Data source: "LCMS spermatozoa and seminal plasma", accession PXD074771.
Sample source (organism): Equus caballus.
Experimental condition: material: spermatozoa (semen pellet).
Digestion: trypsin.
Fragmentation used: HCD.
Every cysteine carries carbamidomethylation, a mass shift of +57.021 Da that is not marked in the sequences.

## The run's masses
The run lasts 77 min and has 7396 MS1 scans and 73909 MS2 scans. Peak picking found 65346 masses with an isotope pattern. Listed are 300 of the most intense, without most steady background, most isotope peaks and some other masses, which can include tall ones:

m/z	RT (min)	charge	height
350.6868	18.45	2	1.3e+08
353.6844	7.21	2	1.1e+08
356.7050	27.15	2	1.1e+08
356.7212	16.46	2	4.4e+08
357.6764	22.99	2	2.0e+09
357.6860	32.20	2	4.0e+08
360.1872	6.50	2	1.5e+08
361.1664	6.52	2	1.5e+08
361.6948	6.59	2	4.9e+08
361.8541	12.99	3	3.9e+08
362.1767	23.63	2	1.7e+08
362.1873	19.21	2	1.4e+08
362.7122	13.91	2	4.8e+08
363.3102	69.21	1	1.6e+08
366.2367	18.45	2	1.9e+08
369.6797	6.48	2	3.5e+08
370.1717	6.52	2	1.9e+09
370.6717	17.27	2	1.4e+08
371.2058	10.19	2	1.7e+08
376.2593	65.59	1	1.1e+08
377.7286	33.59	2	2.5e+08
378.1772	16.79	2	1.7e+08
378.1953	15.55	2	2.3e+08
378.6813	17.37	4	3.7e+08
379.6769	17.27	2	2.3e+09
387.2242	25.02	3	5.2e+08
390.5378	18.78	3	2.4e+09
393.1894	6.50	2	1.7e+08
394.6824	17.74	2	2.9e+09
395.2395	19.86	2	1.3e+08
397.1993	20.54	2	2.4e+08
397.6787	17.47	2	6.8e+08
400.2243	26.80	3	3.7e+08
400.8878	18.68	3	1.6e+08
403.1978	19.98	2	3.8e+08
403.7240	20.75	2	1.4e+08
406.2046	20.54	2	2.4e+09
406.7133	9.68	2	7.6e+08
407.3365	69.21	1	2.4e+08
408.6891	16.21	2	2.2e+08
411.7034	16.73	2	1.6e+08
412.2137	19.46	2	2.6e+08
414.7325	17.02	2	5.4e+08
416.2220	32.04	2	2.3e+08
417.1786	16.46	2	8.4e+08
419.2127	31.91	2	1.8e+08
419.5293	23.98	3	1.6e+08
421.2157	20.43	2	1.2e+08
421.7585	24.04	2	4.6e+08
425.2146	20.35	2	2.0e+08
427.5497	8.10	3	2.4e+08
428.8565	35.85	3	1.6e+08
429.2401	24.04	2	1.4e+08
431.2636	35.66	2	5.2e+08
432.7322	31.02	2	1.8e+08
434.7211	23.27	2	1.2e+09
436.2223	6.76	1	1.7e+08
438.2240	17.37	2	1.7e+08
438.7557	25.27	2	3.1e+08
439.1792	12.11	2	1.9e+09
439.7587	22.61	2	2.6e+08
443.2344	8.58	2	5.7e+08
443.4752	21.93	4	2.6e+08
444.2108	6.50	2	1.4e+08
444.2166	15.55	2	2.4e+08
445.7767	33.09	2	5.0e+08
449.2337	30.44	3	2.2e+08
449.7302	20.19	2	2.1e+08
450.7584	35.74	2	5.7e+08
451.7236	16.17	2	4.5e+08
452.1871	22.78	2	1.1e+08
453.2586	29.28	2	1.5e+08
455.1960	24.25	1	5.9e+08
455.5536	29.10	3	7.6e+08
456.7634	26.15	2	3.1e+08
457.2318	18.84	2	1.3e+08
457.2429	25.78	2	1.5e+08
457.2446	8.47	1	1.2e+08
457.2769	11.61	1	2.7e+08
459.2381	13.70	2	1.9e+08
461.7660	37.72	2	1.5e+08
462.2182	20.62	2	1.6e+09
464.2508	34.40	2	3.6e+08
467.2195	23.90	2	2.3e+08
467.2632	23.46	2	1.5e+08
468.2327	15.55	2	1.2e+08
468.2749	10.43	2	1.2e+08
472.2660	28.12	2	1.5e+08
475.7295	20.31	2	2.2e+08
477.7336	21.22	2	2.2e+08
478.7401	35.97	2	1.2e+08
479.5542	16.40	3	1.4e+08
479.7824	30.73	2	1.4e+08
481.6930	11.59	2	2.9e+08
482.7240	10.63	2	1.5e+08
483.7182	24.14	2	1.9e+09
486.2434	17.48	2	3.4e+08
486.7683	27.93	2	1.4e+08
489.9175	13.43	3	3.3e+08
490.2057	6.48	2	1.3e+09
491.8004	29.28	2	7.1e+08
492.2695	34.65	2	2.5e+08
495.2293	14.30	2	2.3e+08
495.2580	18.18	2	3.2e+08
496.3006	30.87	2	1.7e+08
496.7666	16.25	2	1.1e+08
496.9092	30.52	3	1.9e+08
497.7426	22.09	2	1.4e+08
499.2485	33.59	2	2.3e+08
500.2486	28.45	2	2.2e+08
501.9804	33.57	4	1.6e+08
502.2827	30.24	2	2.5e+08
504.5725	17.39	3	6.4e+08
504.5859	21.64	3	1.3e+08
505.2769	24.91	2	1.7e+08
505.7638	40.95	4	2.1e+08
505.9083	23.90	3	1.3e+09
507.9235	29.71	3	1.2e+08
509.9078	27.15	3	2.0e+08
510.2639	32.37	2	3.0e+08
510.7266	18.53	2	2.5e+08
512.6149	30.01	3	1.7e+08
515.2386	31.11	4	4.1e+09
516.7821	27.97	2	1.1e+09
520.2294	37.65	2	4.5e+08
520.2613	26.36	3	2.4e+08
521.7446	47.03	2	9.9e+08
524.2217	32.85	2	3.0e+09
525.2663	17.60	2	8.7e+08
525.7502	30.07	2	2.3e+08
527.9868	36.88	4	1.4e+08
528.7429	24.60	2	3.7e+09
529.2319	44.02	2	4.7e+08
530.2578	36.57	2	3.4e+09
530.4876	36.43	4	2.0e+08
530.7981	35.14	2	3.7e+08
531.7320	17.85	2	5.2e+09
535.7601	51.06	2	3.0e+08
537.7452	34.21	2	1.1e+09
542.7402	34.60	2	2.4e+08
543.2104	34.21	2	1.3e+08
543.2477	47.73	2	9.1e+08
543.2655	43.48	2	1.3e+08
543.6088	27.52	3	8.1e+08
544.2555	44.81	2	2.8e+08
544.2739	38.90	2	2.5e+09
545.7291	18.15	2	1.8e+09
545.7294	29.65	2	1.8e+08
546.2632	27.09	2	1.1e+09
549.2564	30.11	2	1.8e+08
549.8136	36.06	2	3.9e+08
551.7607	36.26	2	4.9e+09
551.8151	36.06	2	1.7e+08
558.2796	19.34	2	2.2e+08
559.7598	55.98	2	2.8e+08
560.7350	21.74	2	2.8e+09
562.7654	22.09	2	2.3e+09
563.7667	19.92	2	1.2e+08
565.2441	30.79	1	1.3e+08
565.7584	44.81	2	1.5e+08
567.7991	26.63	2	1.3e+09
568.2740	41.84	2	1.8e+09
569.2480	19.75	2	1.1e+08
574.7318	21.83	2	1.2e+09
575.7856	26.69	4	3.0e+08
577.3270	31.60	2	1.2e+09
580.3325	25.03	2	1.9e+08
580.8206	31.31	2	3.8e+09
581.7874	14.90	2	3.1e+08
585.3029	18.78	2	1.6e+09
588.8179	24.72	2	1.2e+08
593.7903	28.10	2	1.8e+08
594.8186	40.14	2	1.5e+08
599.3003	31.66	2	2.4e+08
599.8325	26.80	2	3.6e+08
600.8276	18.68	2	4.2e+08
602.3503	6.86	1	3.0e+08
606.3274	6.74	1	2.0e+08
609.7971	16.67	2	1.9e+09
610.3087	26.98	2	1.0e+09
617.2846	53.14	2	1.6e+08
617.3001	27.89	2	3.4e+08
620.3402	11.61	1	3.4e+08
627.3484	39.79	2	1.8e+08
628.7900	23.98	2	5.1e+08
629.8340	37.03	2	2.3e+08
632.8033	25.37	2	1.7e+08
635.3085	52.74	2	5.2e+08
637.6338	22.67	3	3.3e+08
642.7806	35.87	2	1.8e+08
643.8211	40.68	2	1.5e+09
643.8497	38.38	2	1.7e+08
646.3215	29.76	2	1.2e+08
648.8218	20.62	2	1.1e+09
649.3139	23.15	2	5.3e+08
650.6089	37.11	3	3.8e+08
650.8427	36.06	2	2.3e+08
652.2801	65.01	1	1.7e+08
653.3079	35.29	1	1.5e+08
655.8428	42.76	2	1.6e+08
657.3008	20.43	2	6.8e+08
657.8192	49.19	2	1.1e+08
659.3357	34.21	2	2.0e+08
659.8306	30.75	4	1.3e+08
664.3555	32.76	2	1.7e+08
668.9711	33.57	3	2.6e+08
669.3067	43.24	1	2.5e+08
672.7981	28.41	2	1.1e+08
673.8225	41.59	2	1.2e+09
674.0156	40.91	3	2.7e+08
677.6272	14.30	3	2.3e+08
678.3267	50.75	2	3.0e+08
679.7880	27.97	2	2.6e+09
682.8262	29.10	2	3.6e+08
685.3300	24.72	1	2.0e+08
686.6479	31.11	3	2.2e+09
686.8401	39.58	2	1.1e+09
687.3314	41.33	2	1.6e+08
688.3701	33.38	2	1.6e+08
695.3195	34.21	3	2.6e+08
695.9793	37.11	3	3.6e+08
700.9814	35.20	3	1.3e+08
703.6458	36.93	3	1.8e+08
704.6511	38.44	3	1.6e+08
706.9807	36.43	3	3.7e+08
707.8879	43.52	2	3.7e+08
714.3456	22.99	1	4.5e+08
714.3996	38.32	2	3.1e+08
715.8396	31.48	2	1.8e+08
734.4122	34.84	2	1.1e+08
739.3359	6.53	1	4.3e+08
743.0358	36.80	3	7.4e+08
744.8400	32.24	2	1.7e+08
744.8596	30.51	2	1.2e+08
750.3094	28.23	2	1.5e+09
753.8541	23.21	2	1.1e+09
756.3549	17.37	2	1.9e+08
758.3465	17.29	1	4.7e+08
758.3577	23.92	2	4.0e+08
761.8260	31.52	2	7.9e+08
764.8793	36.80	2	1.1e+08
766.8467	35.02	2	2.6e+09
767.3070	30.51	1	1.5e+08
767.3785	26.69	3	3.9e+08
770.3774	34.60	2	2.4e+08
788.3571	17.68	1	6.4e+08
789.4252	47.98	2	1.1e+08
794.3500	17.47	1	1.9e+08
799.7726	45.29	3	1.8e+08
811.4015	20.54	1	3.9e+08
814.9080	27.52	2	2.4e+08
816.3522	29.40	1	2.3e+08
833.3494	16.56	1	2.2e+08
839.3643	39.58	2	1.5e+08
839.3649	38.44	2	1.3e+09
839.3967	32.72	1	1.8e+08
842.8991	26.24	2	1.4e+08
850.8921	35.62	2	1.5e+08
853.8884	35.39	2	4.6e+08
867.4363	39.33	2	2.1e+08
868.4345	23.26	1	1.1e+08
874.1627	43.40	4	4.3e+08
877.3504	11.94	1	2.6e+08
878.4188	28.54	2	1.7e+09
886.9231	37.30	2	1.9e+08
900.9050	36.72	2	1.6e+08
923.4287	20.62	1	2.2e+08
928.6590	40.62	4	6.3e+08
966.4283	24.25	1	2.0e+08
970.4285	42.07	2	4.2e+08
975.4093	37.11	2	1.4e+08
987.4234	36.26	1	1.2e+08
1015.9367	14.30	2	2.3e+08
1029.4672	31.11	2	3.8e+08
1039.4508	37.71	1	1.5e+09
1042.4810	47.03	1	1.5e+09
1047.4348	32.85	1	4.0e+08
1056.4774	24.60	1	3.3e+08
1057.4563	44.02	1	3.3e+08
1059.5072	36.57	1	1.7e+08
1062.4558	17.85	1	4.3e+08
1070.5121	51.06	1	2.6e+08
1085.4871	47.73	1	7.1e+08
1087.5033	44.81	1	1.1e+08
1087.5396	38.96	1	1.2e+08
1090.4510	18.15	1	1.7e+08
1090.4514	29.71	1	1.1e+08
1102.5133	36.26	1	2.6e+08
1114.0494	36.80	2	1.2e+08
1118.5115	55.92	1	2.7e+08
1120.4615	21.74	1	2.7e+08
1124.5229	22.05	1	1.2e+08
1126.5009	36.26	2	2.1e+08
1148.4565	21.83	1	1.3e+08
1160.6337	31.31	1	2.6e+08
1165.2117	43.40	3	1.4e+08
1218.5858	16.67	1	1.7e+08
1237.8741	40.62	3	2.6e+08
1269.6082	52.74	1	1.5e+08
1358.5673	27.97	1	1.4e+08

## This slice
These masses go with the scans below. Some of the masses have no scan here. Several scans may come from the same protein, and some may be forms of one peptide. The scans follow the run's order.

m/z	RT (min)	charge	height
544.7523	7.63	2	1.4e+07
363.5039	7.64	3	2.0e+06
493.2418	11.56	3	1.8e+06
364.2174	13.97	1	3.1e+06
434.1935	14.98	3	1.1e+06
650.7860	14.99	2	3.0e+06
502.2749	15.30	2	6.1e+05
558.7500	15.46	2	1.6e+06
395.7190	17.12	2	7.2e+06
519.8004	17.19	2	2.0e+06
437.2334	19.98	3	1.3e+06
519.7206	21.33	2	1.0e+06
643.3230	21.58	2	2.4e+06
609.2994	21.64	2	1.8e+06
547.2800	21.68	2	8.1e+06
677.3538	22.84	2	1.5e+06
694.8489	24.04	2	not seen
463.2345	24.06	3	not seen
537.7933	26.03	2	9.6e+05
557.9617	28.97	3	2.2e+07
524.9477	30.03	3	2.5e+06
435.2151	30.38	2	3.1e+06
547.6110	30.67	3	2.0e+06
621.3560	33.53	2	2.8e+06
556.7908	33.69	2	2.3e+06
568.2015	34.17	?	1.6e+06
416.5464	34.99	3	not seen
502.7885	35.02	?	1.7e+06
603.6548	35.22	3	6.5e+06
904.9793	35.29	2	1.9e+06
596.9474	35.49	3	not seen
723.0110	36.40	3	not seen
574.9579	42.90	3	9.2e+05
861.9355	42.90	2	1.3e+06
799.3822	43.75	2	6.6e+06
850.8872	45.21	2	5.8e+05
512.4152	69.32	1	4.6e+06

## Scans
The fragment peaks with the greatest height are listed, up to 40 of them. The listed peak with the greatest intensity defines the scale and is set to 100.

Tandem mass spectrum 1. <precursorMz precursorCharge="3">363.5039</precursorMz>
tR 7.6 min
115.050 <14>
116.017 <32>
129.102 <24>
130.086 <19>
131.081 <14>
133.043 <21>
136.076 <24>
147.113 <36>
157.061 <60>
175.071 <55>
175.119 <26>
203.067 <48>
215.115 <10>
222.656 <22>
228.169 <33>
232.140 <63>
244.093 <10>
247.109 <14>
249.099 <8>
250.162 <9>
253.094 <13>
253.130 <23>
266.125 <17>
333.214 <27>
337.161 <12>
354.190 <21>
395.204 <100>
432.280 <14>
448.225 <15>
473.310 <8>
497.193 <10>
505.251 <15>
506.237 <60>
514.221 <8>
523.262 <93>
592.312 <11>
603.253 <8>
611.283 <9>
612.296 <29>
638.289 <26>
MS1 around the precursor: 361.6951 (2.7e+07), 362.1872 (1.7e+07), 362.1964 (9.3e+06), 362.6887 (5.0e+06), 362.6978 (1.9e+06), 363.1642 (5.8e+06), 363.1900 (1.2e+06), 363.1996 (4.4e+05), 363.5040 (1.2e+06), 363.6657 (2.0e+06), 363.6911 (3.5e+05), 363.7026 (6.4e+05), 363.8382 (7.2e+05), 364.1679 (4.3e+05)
Ion assignments: 129.102 y1-H2O; 130.086 y1-NH3; 133.043 immonium C(cam); 147.113 y1; 228.169 y2-H2O; 249.099 b4^2+; 266.125 b2; 333.214 y3; 337.161 b3; 432.280 y4; 497.193 b4; 592.312 y5
Candidate peptides:
#1 HQACCVSVK (90%)

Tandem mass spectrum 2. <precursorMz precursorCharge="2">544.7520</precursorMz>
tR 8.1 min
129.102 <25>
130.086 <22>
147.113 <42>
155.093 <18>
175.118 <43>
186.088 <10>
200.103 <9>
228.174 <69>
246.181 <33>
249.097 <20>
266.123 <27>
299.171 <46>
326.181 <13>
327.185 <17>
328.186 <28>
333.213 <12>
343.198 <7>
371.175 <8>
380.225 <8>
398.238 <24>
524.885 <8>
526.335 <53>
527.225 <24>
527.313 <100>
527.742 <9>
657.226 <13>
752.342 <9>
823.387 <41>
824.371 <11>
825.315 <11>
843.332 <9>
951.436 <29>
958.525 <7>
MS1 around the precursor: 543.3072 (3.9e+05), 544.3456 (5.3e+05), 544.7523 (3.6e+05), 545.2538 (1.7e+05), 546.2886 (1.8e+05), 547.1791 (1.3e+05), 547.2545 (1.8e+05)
The same neutral mass as scan 1, at another charge. Shared peaks include that scan's b2, b4^2+, y1 and y3.
Ion assignments: 129.102 y1-H2O; 130.086 y1-NH3; 147.113 y1; 246.181 y2; 249.097 b4^2+; 266.123 b2; 333.213 y3; 657.226 b5; 752.342 y6; 823.387 y7; 825.315 b7-H2O; 843.332 b7; 951.436 y8
Candidate peptides:
#1 HQACCVSVK (99%)

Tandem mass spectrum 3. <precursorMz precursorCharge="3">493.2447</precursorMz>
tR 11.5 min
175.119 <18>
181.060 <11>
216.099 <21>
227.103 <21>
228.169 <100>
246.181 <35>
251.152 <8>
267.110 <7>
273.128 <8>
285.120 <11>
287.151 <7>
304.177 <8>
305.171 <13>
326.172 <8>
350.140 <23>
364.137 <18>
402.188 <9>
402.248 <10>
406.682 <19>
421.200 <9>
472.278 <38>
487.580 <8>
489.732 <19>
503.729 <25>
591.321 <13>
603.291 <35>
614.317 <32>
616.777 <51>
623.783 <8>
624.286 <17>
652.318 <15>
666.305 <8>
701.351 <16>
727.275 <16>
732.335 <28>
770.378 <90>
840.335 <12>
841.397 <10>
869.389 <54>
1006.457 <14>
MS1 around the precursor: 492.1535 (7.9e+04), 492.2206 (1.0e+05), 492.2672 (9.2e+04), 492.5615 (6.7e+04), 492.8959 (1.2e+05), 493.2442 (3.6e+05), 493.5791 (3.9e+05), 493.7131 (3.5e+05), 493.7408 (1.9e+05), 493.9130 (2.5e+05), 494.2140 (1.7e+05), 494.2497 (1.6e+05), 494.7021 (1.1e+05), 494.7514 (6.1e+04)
Ion assignments: 228.169 y2-H2O; 246.181 y2; 287.151 b2-NH3; 304.177 b2; 305.171 y5^2+; 326.172 int(PEV); 472.278 y4; 503.729 b8^2+; 591.321 y5-H2O; 603.291 b5; 616.777 b10^2+; 666.305 b11^2+; 732.335 b6; 841.397 a7; 869.389 b7; 1006.457 b8
Candidate peptides:
#1 FRPSDEHHPEVK (99%)

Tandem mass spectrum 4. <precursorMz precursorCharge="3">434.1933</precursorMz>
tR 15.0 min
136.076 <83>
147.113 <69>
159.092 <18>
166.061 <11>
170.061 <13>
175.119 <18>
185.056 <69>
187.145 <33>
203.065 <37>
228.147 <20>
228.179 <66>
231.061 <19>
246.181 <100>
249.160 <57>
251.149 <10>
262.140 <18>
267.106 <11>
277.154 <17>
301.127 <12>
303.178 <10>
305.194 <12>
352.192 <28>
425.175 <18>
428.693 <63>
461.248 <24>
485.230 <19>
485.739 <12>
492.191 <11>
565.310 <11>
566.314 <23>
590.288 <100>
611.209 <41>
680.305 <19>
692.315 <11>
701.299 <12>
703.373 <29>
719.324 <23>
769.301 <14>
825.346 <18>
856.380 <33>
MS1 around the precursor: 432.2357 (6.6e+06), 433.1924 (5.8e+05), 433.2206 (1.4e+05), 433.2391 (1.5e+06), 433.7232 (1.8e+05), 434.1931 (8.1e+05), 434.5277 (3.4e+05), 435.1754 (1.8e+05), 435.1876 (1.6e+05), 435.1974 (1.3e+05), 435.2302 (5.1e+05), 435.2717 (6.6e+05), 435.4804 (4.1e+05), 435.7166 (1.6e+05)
Ion assignments: 147.113 y1; 203.065 a2; 231.061 b2; 246.181 y2; 251.149 int(IH); 428.693 y7^2+; 485.230 y8^2+; 719.324 y6; 825.346 b7; 856.380 y7
Candidate peptides:
#1 DDTIHENDDVK (99%)

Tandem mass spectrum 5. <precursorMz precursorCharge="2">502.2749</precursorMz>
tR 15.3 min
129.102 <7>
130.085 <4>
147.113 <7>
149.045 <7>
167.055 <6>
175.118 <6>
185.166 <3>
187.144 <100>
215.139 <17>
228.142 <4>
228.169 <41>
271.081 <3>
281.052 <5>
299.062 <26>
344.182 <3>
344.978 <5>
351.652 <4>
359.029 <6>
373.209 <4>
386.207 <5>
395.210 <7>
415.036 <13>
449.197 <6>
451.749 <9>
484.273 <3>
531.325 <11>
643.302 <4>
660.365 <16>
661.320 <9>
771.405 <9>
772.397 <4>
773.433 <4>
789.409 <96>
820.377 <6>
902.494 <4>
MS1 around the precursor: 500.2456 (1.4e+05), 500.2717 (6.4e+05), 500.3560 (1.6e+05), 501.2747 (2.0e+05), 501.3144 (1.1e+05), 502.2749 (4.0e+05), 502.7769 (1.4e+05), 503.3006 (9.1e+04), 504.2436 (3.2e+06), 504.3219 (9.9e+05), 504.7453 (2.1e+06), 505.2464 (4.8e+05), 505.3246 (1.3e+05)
Ion assignments: 129.102 y1-H2O; 130.085 y1-NH3; 147.113 y1; 187.144 a2; 215.139 b2; 344.182 b3; 386.207 y6-H2O^2+; 395.210 y6^2+; 451.749 y7^2+; 531.325 y4; 660.365 y5; 771.405 y6-H2O; 789.409 y6; 902.494 y7
Candidate peptides:
#1 TIEELRDK (99%)

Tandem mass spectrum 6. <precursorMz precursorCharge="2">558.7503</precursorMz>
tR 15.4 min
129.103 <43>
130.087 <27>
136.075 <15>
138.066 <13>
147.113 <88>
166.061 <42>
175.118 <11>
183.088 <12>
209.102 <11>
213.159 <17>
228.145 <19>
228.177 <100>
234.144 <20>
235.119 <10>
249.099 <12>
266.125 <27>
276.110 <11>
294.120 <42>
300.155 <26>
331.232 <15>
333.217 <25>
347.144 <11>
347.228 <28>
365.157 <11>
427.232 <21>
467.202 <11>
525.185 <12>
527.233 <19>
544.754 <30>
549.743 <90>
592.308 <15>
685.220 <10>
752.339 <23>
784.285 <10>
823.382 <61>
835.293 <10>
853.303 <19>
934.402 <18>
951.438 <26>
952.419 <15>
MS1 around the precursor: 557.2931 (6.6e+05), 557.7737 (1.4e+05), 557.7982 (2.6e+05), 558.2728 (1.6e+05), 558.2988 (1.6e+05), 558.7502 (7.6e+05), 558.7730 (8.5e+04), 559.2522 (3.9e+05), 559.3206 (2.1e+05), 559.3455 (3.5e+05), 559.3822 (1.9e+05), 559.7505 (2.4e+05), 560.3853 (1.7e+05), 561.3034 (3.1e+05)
Relative to scan 1, this peptide measures about 28.00 Da heavier. Shared peaks include that scan's y1, y3 and y5. Moved by the same mass: that scan's b2 to 294.120, b3 to 365.157, b4 to 525.185.
Ion assignments: 129.103 y1-H2O; 130.087 y1-NH3; 138.066 a1; 147.113 y1; 166.061 b1; 266.125 a2; 276.110 b2-H2O; 294.120 b2; 333.217 y3; 347.144 b3-H2O; 365.157 b3; 525.185 b4; 549.743 precursor-H2O^2+; 592.308 y5; 685.220 b5; 752.339 y6; 784.285 b6; 823.382 y7; 853.303 b7-H2O; 934.402 y8-NH3; 951.438 y8
Candidate peptides:
#1 [+27.9949]-HQACCVSVK (90%)

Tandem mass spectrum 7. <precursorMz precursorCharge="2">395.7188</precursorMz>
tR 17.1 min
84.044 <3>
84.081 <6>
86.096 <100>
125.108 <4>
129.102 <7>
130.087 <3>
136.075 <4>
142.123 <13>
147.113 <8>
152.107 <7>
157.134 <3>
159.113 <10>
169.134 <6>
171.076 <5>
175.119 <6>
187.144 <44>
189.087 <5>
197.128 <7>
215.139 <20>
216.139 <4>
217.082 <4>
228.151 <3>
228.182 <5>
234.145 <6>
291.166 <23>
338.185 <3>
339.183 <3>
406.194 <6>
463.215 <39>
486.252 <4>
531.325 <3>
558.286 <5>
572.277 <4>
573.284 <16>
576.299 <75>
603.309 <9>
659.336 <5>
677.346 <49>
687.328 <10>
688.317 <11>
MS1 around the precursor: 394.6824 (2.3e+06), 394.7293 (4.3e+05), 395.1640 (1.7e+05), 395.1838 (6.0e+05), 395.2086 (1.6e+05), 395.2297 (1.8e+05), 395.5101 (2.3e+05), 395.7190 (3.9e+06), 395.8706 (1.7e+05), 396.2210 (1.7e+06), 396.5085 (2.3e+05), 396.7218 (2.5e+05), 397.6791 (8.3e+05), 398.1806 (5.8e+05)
Ion assignments: 84.081 immonium K-NH3; 86.096 immonium L/I; 129.102 y1-H2O; 130.087 y1-NH3; 147.113 y1; 187.144 a2; 197.128 b2-H2O; 215.139 b2; 234.145 y2; 291.166 y3; 406.194 y4; 463.215 y5; 558.286 y6-H2O; 576.299 y6; 659.336 y7-H2O; 677.346 y7
Candidate peptides:
#1 LTLGDGSK (99%)

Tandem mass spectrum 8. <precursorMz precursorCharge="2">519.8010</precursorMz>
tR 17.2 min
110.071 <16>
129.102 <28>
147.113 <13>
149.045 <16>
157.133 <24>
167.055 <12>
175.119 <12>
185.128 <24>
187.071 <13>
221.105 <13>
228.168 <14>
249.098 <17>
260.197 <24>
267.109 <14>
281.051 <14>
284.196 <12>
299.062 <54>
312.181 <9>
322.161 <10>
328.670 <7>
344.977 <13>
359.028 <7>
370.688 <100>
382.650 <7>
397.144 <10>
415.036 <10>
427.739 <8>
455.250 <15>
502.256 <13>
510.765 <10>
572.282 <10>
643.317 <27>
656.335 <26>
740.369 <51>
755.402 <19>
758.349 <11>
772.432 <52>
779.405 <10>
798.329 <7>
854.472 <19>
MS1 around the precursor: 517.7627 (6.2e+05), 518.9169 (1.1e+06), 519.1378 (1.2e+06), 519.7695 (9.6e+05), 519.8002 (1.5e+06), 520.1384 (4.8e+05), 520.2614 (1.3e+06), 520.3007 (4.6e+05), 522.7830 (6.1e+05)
Ion assignments: 110.071 immonium H; 129.102 y1-H2O; 147.113 y1; 157.133 a2; 185.128 b2; 260.197 y2; 284.196 b3; 328.670 y6^2+; 397.144 int(HGSD); 427.739 y8^2+; 656.335 y6; 755.402 y7; 779.405 b8; 854.472 y8
Candidate peptides:
#1 AIVVHGSDLK (99%)

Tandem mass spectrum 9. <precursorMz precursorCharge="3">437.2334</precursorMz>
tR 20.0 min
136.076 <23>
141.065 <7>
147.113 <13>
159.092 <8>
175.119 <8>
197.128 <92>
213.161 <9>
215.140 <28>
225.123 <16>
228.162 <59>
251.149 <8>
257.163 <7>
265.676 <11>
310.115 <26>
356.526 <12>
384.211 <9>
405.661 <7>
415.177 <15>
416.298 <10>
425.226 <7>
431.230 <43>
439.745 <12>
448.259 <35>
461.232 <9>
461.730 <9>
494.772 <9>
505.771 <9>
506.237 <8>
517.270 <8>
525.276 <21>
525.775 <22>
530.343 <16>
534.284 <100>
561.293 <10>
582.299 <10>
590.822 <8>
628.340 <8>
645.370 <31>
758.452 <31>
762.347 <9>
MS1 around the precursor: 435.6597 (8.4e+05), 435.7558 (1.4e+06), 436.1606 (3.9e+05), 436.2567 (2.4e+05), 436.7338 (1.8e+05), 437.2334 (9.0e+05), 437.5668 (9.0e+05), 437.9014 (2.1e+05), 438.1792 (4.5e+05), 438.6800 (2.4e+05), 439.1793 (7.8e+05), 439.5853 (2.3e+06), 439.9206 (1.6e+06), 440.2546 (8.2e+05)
Ion assignments: 147.113 y1; 215.140 a2; 225.123 b2-H2O; 251.149 int(HL); 257.163 y4-NH3^2+; 265.676 y4^2+; 310.115 int(GDH); 356.526 y9^3+; 415.177 b4; 416.298 y3; 431.230 precursor-H2O^3+; 439.745 y7-NH3^2+; 448.259 y7^2+; 505.771 y8^2+; 525.276 y9-H2O^2+; 525.775 y9-NH3^2+; 530.343 y4; 534.284 y9^2+; 582.299 b10^2+; 590.822 y10^2+; 628.340 y5-NH3; 645.370 y5; 758.452 y6; 762.347 b7-H2O
Candidate peptides:
#1 ELGDHLDNLRK (99%)

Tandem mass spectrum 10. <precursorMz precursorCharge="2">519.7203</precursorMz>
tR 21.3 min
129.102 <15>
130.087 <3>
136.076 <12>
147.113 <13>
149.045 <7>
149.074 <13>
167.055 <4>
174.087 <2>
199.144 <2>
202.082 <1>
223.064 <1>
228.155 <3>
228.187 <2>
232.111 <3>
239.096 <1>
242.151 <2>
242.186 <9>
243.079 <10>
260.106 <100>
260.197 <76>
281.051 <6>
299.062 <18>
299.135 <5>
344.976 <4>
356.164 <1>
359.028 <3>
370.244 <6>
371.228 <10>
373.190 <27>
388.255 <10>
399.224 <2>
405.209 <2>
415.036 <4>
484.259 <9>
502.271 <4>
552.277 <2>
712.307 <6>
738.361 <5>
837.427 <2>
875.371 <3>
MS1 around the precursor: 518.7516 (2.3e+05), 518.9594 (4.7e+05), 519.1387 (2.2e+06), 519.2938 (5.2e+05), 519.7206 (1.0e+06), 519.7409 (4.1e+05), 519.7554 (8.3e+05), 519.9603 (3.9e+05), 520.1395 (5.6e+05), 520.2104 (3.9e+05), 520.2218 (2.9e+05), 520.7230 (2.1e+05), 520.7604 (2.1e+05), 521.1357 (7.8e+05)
Ion assignments: 129.102 y1-H2O; 130.087 y1-NH3; 136.076 immonium Y; 147.113 y1; 299.135 a2; 405.209 y4; 552.277 y5; 712.307 y6; 875.371 y7
Candidate peptides:
#1 YYCFSGNK (90%)

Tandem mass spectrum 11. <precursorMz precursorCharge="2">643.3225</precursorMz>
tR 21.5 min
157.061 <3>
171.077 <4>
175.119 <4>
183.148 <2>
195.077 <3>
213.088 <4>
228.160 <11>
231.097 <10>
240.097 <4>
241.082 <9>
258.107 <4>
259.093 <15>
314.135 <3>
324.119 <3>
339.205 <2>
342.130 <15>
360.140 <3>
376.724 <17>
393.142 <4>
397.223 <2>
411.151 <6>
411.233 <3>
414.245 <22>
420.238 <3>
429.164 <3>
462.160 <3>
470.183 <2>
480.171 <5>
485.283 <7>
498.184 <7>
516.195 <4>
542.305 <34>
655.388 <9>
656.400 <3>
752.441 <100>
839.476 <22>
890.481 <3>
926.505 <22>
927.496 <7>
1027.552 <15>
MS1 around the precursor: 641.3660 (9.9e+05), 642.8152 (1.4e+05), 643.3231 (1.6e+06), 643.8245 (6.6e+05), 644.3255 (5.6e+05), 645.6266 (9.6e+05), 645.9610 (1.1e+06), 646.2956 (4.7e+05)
Ion assignments: 175.119 y1; 231.097 a2; 241.082 b2-H2O; 259.093 b2; 339.205 int(PLGA); 342.130 b3-H2O; 360.140 b3; 376.724 y8^2+; 397.223 y4-NH3; 411.233 y9-H2O^2+; 414.245 y4; 420.238 y9^2+; 429.164 b4-H2O; 485.283 y5; 516.195 b5-H2O; 542.305 y6; 655.388 y7; 752.441 y8; 839.476 y9; 926.505 y10; 1027.552 y11
Candidate peptides:
#1 EETSSPLGAPAAR (99%)

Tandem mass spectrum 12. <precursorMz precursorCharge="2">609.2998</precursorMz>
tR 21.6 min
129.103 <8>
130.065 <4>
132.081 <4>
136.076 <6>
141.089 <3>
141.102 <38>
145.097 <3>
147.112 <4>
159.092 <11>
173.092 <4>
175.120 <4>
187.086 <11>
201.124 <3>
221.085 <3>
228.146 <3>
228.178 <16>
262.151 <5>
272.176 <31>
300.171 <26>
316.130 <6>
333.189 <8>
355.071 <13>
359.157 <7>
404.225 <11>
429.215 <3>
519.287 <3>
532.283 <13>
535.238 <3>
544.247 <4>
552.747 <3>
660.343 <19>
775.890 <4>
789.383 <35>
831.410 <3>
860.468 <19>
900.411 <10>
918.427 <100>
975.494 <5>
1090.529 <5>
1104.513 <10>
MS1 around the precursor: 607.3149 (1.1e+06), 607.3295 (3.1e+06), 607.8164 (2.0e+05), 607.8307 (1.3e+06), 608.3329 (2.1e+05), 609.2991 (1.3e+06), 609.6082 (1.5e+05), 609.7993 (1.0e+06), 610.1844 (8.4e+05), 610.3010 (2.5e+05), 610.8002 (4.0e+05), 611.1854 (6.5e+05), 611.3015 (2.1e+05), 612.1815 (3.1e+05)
Ion assignments: 159.092 immonium W; 175.120 y1; 262.151 y2; 272.176 a2; 300.171 b2; 316.130 int(WE); 333.189 y3; 404.225 y4; 429.215 b3; 532.283 y5; 544.247 y9-NH3^2+; 660.343 y6; 789.383 y7; 900.411 y8-H2O; 918.427 y8; 1104.513 y9
Candidate peptides:
#1 LWEEQQAASR (99%)

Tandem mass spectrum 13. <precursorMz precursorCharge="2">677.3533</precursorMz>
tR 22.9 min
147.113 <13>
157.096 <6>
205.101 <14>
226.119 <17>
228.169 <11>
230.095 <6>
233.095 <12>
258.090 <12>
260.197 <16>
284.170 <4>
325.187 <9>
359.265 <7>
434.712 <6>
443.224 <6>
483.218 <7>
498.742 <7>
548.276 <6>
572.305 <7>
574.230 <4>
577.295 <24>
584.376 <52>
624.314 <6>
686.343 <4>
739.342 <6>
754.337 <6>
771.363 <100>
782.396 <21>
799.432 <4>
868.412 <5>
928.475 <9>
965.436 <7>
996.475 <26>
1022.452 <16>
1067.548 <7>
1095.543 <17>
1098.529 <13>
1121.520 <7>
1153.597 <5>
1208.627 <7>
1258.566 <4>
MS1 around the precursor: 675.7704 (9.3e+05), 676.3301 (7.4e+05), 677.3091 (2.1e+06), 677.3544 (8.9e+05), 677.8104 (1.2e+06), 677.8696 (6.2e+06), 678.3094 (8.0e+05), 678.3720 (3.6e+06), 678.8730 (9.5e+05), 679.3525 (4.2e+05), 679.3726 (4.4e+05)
Ion assignments: 147.113 y1; 572.305 y6; 577.295 y11^2+; 686.343 y7; 799.432 y8; 928.475 y9
Candidate peptides:
#1 VTPQELNPSSGPK (95%)

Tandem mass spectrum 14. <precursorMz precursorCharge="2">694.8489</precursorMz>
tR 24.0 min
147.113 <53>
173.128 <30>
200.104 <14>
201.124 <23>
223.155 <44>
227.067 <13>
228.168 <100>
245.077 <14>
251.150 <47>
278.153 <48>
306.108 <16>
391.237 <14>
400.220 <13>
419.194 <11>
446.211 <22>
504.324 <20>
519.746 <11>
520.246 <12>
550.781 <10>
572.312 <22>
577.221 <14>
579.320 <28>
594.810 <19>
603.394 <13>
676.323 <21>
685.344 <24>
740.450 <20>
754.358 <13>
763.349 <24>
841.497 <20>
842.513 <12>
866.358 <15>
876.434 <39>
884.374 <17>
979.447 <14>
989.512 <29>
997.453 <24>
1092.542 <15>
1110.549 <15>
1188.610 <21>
Ion assignments: 147.113 y1; 227.067 b2-H2O; 245.077 b2; 278.153 y2; 391.237 y3; 504.324 y4; 572.312 y10^2+; 603.394 y5; 685.344 precursor-H2O^2+; 740.450 y6; 841.497 y7; 866.358 b8-H2O; 884.374 b8; 979.447 b9-H2O; 997.453 b9; 1092.542 b10-H2O; 1110.549 b10
Candidate peptides:
#1 EDSSQTHVLLMK with an M+1 precursor (99%)

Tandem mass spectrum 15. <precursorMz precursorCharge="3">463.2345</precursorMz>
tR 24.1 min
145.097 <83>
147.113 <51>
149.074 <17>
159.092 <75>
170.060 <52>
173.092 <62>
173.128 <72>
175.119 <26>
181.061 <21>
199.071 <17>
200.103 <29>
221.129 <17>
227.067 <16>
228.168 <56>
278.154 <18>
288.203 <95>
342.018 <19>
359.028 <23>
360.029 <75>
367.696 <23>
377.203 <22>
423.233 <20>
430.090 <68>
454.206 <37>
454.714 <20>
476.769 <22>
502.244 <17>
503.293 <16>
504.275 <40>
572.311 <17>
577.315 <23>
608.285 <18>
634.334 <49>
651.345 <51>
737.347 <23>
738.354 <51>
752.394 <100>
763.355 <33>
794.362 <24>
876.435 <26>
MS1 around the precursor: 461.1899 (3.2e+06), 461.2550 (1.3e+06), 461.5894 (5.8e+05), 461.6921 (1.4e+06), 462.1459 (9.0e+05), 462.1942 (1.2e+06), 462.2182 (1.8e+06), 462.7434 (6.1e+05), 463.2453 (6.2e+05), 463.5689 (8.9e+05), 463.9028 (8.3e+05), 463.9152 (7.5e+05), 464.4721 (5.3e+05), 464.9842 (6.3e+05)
Ion assignments: 147.113 y1; 227.067 b2-H2O; 278.154 y2; 476.769 y8-NH3^2+; 572.311 y10^2+
Candidate peptides:
#1 EDSSQTHVLLMK (90%)

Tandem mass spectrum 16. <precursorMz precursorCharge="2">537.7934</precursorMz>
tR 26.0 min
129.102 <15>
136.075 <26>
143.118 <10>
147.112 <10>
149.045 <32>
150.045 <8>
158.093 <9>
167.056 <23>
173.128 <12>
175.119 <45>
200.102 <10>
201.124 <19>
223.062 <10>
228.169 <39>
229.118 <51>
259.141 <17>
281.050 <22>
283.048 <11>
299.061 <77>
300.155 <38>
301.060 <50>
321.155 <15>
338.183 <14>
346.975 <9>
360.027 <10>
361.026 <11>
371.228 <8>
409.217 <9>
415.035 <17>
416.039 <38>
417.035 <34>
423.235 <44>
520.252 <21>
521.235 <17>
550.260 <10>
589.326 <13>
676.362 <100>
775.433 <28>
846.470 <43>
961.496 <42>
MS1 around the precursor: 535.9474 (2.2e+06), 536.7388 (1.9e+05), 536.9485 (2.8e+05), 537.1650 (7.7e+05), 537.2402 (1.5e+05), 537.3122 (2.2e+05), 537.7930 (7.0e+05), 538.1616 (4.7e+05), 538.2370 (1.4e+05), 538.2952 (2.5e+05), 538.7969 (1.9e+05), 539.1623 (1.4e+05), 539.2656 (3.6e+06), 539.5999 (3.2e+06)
Ion assignments: 158.093 y1-NH3; 175.119 y1; 201.124 a2; 229.118 b2; 300.155 b3; 589.326 y5; 676.362 y6; 775.433 y7; 846.470 y8; 961.496 y9
Candidate peptides:
#1 IDAVSAETIR (99%)

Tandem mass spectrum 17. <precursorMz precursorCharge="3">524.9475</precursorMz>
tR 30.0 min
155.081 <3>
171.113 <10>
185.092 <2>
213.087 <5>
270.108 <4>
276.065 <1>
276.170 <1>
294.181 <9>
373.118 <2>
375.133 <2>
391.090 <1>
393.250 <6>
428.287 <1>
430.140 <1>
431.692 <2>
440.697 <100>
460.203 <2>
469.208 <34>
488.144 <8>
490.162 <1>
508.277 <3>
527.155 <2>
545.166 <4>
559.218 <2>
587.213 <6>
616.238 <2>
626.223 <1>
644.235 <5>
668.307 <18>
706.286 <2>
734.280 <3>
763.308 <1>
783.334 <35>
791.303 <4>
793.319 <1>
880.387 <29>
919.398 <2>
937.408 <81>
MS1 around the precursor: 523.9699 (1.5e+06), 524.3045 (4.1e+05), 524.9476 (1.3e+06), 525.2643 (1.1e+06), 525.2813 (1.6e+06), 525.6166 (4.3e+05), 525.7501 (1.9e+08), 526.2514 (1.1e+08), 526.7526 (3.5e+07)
Ion assignments: 428.287 y4
Candidate peptides:
#1 ADFKPDQETLPIAK (60%)
Another precursor seems to contribute: IGPDCDVFK (2+, m/z 525.75): 171.113 b2; 294.181 y2; 393.250 y3; 508.277 y4; 668.307 y5; 783.334 y6; 880.387 y7; 937.408 y8

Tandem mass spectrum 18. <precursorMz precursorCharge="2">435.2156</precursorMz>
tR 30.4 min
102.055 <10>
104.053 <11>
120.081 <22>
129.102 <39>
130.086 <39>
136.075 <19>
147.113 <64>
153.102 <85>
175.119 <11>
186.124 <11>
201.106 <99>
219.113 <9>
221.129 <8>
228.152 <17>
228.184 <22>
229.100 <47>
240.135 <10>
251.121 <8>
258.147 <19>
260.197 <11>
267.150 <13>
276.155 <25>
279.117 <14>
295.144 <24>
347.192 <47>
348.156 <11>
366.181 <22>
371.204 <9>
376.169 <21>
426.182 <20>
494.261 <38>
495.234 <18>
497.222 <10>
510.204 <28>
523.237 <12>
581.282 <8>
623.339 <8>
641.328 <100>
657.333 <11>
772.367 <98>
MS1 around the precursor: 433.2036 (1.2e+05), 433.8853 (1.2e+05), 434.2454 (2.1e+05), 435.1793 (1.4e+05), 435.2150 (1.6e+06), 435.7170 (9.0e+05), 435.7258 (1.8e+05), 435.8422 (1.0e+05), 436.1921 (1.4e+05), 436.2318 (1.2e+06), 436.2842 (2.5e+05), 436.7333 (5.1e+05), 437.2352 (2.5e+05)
Ion assignments: 102.055 immonium E; 104.053 immonium M; 120.081 immonium F; 129.102 y1-H2O; 130.086 y1-NH3; 147.113 y1; 201.106 a2; 219.113 int(FA); 229.100 b2; 251.121 int(MF-CO); 258.147 y2-H2O; 267.150 int(FF-CO); 276.155 y2; 279.117 int(MF); 295.144 int(FF); 347.192 y3; 348.156 int(FAE); 366.181 int(FFA); 376.169 b3; 426.182 int(MFF); 494.261 y4; 497.222 int(MFFA); 523.237 b4; 641.328 y5; 772.367 y6
Candidate peptides:
#1 PMFFAEK (99%)

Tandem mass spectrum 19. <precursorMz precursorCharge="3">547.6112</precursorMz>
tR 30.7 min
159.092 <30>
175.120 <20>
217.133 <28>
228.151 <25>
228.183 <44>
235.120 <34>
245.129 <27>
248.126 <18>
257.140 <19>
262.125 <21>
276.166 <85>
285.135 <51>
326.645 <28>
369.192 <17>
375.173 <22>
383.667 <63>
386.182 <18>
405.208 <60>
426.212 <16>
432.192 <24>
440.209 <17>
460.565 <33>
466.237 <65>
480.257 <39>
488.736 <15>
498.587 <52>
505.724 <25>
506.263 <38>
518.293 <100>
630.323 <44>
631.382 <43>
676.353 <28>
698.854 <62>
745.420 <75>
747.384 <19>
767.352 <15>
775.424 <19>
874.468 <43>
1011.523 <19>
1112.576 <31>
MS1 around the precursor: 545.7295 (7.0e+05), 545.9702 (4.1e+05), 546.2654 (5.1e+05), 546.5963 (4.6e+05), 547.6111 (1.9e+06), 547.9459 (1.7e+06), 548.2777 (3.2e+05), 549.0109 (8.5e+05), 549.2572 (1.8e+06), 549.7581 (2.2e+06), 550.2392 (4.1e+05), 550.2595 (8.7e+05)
Ion assignments: 175.120 y1; 217.133 a2; 235.120 int(PH); 245.129 b2; 257.140 int(HF-CO); 276.166 y2; 285.135 int(HF); 375.173 b6-H2O^2+; 386.182 int(HFT); 405.208 y3; 466.237 y11^3+; 498.587 y12^3+; 505.724 b8^2+; 506.263 y8^2+; 518.293 y4; 630.323 y10^2+; 631.382 y5; 698.854 y11^2+; 745.420 y6; 747.384 y12^2+; 767.352 b6; 874.468 y7; 1011.523 y8; 1112.576 y9
Candidate peptides:
#1 FPHFTHENLLETR (99%)

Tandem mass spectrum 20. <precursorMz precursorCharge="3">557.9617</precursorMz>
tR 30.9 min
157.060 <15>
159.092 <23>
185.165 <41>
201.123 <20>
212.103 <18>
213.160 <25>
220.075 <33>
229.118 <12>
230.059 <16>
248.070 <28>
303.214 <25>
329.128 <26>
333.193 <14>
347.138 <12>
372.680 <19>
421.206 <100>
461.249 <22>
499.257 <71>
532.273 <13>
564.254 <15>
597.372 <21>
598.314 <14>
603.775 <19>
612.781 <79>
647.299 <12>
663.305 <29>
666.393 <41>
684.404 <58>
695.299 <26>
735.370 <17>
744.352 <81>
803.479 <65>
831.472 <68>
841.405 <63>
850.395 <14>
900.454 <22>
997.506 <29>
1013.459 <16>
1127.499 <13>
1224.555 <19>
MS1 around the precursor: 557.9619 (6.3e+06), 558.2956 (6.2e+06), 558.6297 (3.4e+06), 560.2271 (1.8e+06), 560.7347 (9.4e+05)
Ion assignments: none made
Candidate peptides: unknown

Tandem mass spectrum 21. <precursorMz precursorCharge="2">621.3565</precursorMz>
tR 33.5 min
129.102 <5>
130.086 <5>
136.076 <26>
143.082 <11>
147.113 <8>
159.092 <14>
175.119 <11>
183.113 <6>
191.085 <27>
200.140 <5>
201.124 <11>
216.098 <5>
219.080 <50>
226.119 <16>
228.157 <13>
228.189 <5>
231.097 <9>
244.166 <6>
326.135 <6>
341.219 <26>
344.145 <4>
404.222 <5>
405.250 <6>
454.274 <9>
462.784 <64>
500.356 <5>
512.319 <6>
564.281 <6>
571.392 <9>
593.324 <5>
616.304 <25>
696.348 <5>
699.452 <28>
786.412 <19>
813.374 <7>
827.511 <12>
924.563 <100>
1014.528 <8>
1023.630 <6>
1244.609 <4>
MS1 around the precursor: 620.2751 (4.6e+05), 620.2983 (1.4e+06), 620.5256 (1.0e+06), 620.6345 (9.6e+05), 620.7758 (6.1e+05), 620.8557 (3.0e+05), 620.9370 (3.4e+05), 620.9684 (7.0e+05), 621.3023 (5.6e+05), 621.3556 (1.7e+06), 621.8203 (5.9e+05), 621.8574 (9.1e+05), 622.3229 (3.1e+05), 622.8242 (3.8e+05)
Ion assignments: 175.119 y1; 191.085 a2; 219.080 b2; 226.119 int(PQ); 454.274 y8-NH3^2+; 462.784 y8^2+; 500.356 y4; 512.319 y9^2+; 571.392 y5; 699.452 y6; 827.511 y7; 924.563 y8; 1023.630 y9
Candidate peptides:
#1 SMVPQQALVIR (99%)

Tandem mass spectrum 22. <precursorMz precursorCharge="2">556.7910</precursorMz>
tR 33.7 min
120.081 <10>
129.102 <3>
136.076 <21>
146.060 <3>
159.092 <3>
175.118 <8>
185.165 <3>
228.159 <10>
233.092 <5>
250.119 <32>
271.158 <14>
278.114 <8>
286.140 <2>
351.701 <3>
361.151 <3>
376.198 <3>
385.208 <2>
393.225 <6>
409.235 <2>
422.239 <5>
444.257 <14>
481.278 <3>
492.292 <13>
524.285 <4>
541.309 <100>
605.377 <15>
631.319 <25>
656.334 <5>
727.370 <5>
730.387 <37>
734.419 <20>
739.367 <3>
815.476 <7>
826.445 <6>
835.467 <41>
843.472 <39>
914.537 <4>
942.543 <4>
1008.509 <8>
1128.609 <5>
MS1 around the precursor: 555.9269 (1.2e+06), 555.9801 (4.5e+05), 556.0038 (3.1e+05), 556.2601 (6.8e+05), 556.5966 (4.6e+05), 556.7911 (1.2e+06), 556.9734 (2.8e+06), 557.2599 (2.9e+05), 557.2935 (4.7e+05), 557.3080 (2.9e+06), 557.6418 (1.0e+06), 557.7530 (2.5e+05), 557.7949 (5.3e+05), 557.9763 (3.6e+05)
Ion assignments: 120.081 immonium F; 136.076 immonium Y; 175.118 y1; 250.119 a2; 278.114 b2; 361.151 b3-H2O; 376.198 y3-NH3; 393.225 y3; 409.235 y7-H2O^2+; 492.292 y4; 605.377 y5; 734.419 y6; 835.467 y7
Candidate peptides:
#1 NYTEIVFAR (99%)

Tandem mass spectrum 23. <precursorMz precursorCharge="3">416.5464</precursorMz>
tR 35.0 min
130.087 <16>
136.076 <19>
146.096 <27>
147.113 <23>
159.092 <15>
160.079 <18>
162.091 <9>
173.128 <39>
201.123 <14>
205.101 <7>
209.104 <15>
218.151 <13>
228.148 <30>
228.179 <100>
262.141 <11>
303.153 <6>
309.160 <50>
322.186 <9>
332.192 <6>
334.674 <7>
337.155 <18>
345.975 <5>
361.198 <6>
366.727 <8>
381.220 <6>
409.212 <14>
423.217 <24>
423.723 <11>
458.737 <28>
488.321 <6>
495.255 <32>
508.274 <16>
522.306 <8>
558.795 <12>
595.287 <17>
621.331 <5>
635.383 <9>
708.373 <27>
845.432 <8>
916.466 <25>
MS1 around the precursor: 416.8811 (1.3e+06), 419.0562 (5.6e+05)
Ion assignments: 130.087 y1-NH3; 147.113 y1; 159.092 immonium W; 205.101 a2; 262.141 y2; 322.186 int(AHL); 409.212 y3; 423.217 y6^2+; 458.737 y7^2+; 508.274 y8^2+; 558.795 y9^2+; 595.287 y4; 708.373 y5; 845.432 y6; 916.466 y7
Candidate peptides:
#1 MTVAHLWFDK (99%)

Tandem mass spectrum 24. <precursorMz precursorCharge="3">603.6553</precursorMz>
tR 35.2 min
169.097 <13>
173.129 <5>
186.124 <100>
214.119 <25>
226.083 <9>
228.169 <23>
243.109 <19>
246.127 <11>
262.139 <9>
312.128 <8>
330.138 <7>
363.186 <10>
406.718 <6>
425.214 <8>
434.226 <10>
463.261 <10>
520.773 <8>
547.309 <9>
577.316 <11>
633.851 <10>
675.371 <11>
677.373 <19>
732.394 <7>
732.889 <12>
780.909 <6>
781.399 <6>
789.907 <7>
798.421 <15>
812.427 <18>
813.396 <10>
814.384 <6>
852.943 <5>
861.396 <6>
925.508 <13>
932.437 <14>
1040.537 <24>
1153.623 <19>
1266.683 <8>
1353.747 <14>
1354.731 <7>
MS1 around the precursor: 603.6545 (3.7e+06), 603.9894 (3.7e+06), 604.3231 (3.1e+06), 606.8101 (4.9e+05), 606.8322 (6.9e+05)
Ion assignments: 186.124 a2; 214.119 b2; 243.109 int(NQ); 262.139 y2; 312.128 int(NQS-H2O); 330.138 int(NQS); 363.186 y3; 406.718 y7^2+; 434.226 y4; 463.261 y8^2+; 520.773 y9^2+; 547.309 y5; 577.316 y10^2+; 633.851 y11^2+; 675.371 y6; 677.373 y12^2+; 732.394 y13-H2O^2+; 732.889 y13-NH3^2+; 789.907 y14-NH3^2+; 798.421 y14^2+; 812.427 y7; 925.508 y8; 1040.537 y9; 1153.623 y10; 1353.747 y12
Candidate peptides:
#1 NVNQSLLDLHQLATDK (99%)

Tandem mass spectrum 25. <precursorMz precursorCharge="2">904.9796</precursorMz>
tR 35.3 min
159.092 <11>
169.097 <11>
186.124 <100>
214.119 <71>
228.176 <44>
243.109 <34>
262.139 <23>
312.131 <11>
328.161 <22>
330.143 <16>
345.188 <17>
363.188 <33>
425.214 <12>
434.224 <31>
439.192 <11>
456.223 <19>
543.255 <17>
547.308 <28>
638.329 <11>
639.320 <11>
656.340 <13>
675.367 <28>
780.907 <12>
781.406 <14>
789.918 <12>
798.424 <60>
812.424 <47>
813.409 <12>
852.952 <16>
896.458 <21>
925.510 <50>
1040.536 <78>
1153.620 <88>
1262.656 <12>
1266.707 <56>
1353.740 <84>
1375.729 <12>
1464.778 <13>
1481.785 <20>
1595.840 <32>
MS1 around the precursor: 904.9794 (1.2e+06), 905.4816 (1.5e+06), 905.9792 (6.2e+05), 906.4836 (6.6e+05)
Same neutral mass as scan 24, in a different charge state and at about the same time. The peaks in common include that scan's y5, y6, y7, y8, y9, y10, y12 and y14^2+.
Ion assignments: 186.124 a2; 214.119 b2; 243.109 int(NQ); 262.139 y2; 312.131 int(NQS-H2O); 328.161 b3; 330.143 int(NQS); 363.188 y3; 434.224 y4; 439.192 b4-NH3; 456.223 b4; 543.255 b5; 547.308 y5; 638.329 b6-H2O; 656.340 b6; 675.367 y6; 789.918 y14-NH3^2+; 798.424 y14^2+; 812.424 y7; 896.458 precursor-NH3^2+; 925.510 y8; 1040.536 y9; 1153.620 y10; 1262.656 b11; 1266.707 y11; 1353.740 y12; 1375.729 b12; 1464.778 y13-NH3; 1481.785 y13; 1595.840 y14
Candidate peptides:
#1 NVNQSLLDLHQLATDK (99%)

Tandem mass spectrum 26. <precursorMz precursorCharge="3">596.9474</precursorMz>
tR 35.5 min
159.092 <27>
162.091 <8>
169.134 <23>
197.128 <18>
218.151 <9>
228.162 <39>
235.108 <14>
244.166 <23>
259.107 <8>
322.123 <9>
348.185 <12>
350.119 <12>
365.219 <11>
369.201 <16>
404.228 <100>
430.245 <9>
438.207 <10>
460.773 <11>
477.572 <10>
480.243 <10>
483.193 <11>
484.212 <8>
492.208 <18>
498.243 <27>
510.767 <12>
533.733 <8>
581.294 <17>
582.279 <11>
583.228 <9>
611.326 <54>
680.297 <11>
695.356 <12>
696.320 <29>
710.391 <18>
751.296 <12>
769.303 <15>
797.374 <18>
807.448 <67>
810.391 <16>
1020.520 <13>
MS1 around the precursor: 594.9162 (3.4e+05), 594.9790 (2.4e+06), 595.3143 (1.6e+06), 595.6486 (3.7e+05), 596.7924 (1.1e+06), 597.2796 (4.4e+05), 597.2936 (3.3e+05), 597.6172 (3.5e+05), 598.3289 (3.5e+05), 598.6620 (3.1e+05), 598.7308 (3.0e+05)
Ion assignments: 159.092 immonium W; 244.166 y2; 348.185 y5^2+; 430.245 y3; 477.572 y11^3+; 510.767 y8^2+; 583.228 b5; 680.297 b11^2+; 695.356 y5; 751.296 b6-H2O; 769.303 b6; 810.391 y6; 1020.520 y8
Candidate peptides:
#1 DGWHSWPIDHQWPK (90%)

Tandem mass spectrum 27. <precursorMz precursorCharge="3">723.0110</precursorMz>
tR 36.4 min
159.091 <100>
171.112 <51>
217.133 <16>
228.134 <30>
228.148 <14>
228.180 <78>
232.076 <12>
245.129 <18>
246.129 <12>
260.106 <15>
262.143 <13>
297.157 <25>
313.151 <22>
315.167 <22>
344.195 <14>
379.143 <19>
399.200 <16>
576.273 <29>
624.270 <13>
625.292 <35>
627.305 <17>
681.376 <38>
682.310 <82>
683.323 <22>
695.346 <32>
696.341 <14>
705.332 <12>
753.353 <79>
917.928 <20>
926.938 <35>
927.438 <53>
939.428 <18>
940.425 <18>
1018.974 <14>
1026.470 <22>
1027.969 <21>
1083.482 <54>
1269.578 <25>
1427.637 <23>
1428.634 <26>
Ion assignments: 159.091 immonium W; 171.112 b2; 228.134 b3; 262.143 y2; 297.157 b4-H2O; 313.151 y5^2+; 315.167 b4; 399.200 y3; 625.292 y5; 627.305 b7; 682.310 y6; 753.353 y7; 917.928 y17-H2O^2+; 926.938 y17^2+; 927.438 y17^2+ 13C; 939.428 y8; 940.425 y8 13C; 1018.974 y20-NH3^2+; 1026.470 y9; 1083.482 y10; 1269.578 y11; 1427.637 y13; 1428.634 y13 13C
Candidate peptides:
#1 LGGSPTNLGTWGSWAGPEHDK (99%)

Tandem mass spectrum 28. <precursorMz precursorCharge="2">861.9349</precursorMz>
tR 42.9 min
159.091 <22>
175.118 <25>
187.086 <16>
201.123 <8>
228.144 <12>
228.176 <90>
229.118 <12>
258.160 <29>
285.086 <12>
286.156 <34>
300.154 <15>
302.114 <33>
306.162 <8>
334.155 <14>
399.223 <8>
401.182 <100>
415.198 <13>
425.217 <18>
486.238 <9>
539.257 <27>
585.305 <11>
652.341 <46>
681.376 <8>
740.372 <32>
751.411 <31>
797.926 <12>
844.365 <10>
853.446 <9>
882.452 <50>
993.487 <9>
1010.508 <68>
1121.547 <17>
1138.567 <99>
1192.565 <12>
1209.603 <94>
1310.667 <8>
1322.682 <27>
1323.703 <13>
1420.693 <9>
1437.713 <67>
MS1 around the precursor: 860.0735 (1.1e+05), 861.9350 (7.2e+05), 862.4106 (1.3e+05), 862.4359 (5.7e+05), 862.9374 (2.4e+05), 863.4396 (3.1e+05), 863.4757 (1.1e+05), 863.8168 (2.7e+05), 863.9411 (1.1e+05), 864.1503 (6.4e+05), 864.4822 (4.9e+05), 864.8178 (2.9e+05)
Ion assignments: 159.091 immonium W; 175.118 y1; 201.123 int(DL-CO); 229.118 int(DL); 258.160 a2; 286.156 b2; 300.154 int(DLA); 302.114 int(WD); 401.182 b3; 415.198 int(WDL); 425.217 y3; 486.238 int(WDLA); 539.257 y4; 585.305 b5; 652.341 y5; 751.411 y6; 882.452 y7; 993.487 y8-NH3; 1010.508 y8; 1121.547 y9-NH3; 1138.567 y9; 1209.603 y10; 1322.682 y11; 1420.693 y12-NH3; 1437.713 y12
Candidate peptides:
#1 VWDLAQQMVLNSYR (99%)

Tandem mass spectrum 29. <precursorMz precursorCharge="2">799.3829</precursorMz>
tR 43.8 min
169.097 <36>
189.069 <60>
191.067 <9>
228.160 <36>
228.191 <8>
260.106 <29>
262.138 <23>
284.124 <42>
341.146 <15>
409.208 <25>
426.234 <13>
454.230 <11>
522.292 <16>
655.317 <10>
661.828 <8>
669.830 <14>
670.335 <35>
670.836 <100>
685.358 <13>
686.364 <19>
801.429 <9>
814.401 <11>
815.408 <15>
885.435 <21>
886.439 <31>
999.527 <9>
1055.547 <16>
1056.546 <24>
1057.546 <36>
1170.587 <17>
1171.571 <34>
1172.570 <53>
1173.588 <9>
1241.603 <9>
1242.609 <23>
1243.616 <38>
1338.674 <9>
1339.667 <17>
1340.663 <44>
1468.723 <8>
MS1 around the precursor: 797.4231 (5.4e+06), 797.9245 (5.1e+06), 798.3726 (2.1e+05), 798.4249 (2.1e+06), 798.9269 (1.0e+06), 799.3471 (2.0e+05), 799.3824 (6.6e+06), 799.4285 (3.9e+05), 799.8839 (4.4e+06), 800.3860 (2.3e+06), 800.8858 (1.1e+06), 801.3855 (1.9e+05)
Ion assignments: 189.069 b2; 260.106 b3; 262.138 y2; 284.124 int(PAD); 341.146 int(PADG); 409.208 y3; 454.230 int(PADGL); 522.292 y4; 669.830 y12^2+; 685.358 y5; 814.401 y6; 885.435 y7; 1055.547 y9; 1170.587 y10; 1241.603 y11; 1338.674 y12
Candidate peptides:
#1 MGAPADGLAEYLFDK (99%)

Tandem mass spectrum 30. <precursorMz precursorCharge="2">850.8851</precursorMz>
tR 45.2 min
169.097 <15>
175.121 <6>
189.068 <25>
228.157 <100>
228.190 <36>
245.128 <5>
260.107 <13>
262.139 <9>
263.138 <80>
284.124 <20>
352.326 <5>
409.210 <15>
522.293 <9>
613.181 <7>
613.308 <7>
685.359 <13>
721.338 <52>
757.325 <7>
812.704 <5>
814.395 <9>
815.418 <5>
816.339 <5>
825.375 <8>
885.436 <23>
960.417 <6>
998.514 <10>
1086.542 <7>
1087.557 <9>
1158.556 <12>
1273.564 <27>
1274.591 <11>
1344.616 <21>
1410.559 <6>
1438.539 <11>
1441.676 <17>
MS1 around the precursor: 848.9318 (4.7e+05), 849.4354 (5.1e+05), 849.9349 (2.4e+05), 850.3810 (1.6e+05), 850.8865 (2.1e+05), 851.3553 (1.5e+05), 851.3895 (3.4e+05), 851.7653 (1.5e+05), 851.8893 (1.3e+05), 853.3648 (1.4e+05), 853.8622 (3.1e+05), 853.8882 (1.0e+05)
Ion assignments: 169.097 int(AP); 189.068 b2; 260.107 b3; 262.139 y2; 284.124 int(PAD); 409.210 y3; 522.293 y4; 685.359 y5; 721.338 y12^2+; 814.395 y6; 816.339 b8; 885.436 y7; 998.514 y8; 1158.556 y9; 1273.564 y10; 1344.616 y11; 1441.676 y12
Candidate peptides:
#1 MGAPADCLAEYLFDK (99%)

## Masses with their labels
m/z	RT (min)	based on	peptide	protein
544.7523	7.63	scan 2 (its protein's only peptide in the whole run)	HQACCVSVK	Beta-defensin (A0A3Q2HBB8) (rests on one peptide)
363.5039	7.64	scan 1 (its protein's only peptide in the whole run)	HQACCVSVK	Beta-defensin (A0A3Q2HBB8) (rests on one peptide)
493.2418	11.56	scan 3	FRPSDEHHPEVK	LHPP
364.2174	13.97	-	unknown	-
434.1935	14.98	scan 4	DDTIHENDDVK	UQCRB
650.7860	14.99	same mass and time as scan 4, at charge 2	DDTIHENDDVK	UQCRB
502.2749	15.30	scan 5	TIEELRDK	Keratin, type I cytoskeletal 19 (A0A3Q2L5E0) (or a close relative)
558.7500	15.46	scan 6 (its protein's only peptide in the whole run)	[+27.9949]-HQACCVSVK	Beta-defensin (A0A3Q2HBB8) (rests on one peptide)
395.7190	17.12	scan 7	LTLGDGSK	Ferritin (F6TX31)
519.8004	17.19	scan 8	AIVVHGSDLK	ATP1A4
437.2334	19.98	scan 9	ELGDHLDNLRK	Ferritin (F6TX31)
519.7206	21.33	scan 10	YYCFSGNK	HPX
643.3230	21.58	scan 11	EETSSPLGAPAAR	WDR77
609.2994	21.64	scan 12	LWEEQQAASR	PRKCSH
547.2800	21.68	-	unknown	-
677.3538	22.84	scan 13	VTPQELNPSSGPK	ATP1A4
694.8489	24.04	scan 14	EDSSQTHVLLMK with an M+1 precursor	ATP1A4
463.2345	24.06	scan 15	EDSSQTHVLLMK	ATP1A4
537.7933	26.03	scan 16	IDAVSAETIR	PMPCB
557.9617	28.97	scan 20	unknown	-
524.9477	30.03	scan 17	ADFKPDQETLPIAK (uncertain)	ATP1A4, if the peptide is right
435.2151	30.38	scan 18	PMFFAEK	ANXA1
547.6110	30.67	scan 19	FPHFTHENLLETR	ATP1A4
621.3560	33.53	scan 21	SMVPQQALVIR	ATP1A4
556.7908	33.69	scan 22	NYTEIVFAR	ATP1A4
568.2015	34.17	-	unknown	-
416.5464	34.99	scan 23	MTVAHLWFDK	ATP1A4
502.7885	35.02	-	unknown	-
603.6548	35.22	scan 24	NVNQSLLDLHQLATDK	Ferritin (F6TX31)
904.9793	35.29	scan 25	NVNQSLLDLHQLATDK	Ferritin (F6TX31)
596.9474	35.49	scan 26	DGWHSWPIDHQWPK	HPX
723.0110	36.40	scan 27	LGGSPTNLGTWGSWAGPEHDK	PRKCSH
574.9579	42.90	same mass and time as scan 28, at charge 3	VWDLAQQMVLNSYR	WDR77
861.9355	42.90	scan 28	VWDLAQQMVLNSYR	WDR77
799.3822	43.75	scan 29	MGAPADGLAEYLFDK	a variant or close relative of Ferritin (F6TX31)
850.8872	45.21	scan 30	MGAPADCLAEYLFDK	Ferritin (F6TX31)
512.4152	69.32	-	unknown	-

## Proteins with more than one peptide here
- Scans 7, 9, 24, 25, 29 and 30: 5 peptides of Ferritin (F6TX31) or of its close relatives.
- Scans 8, 13, 14, 15, 19, 21, 22 and 23: 7 peptides of Sodium/potassium-transporting ATPase subunit alpha (ATP1A4, A0A9L0QX34). These scans cover residues 34-46, 202-212, 267-279, 425-434, 535-546, 699-708 and 721-729 of its 1060 residues. Scan 17 may belong here too.
- Scans 10 and 26: 2 peptides of Hemopexin (HPX, F6X1I8). These scans cover residues 200-207 and 290-303 of its 462 residues.
- Scans 11 and 28: 2 peptides of Methylosome protein WDR77 (WDR77, F7A4K0). These scans cover residues 3-15 and 151-164 of its 340 residues.
- Scans 12 and 27: 2 peptides of Glucosidase 2 subunit beta (PRKCSH, F6WTL6). These scans cover residues 301-310 and 551-571 of its 640 residues.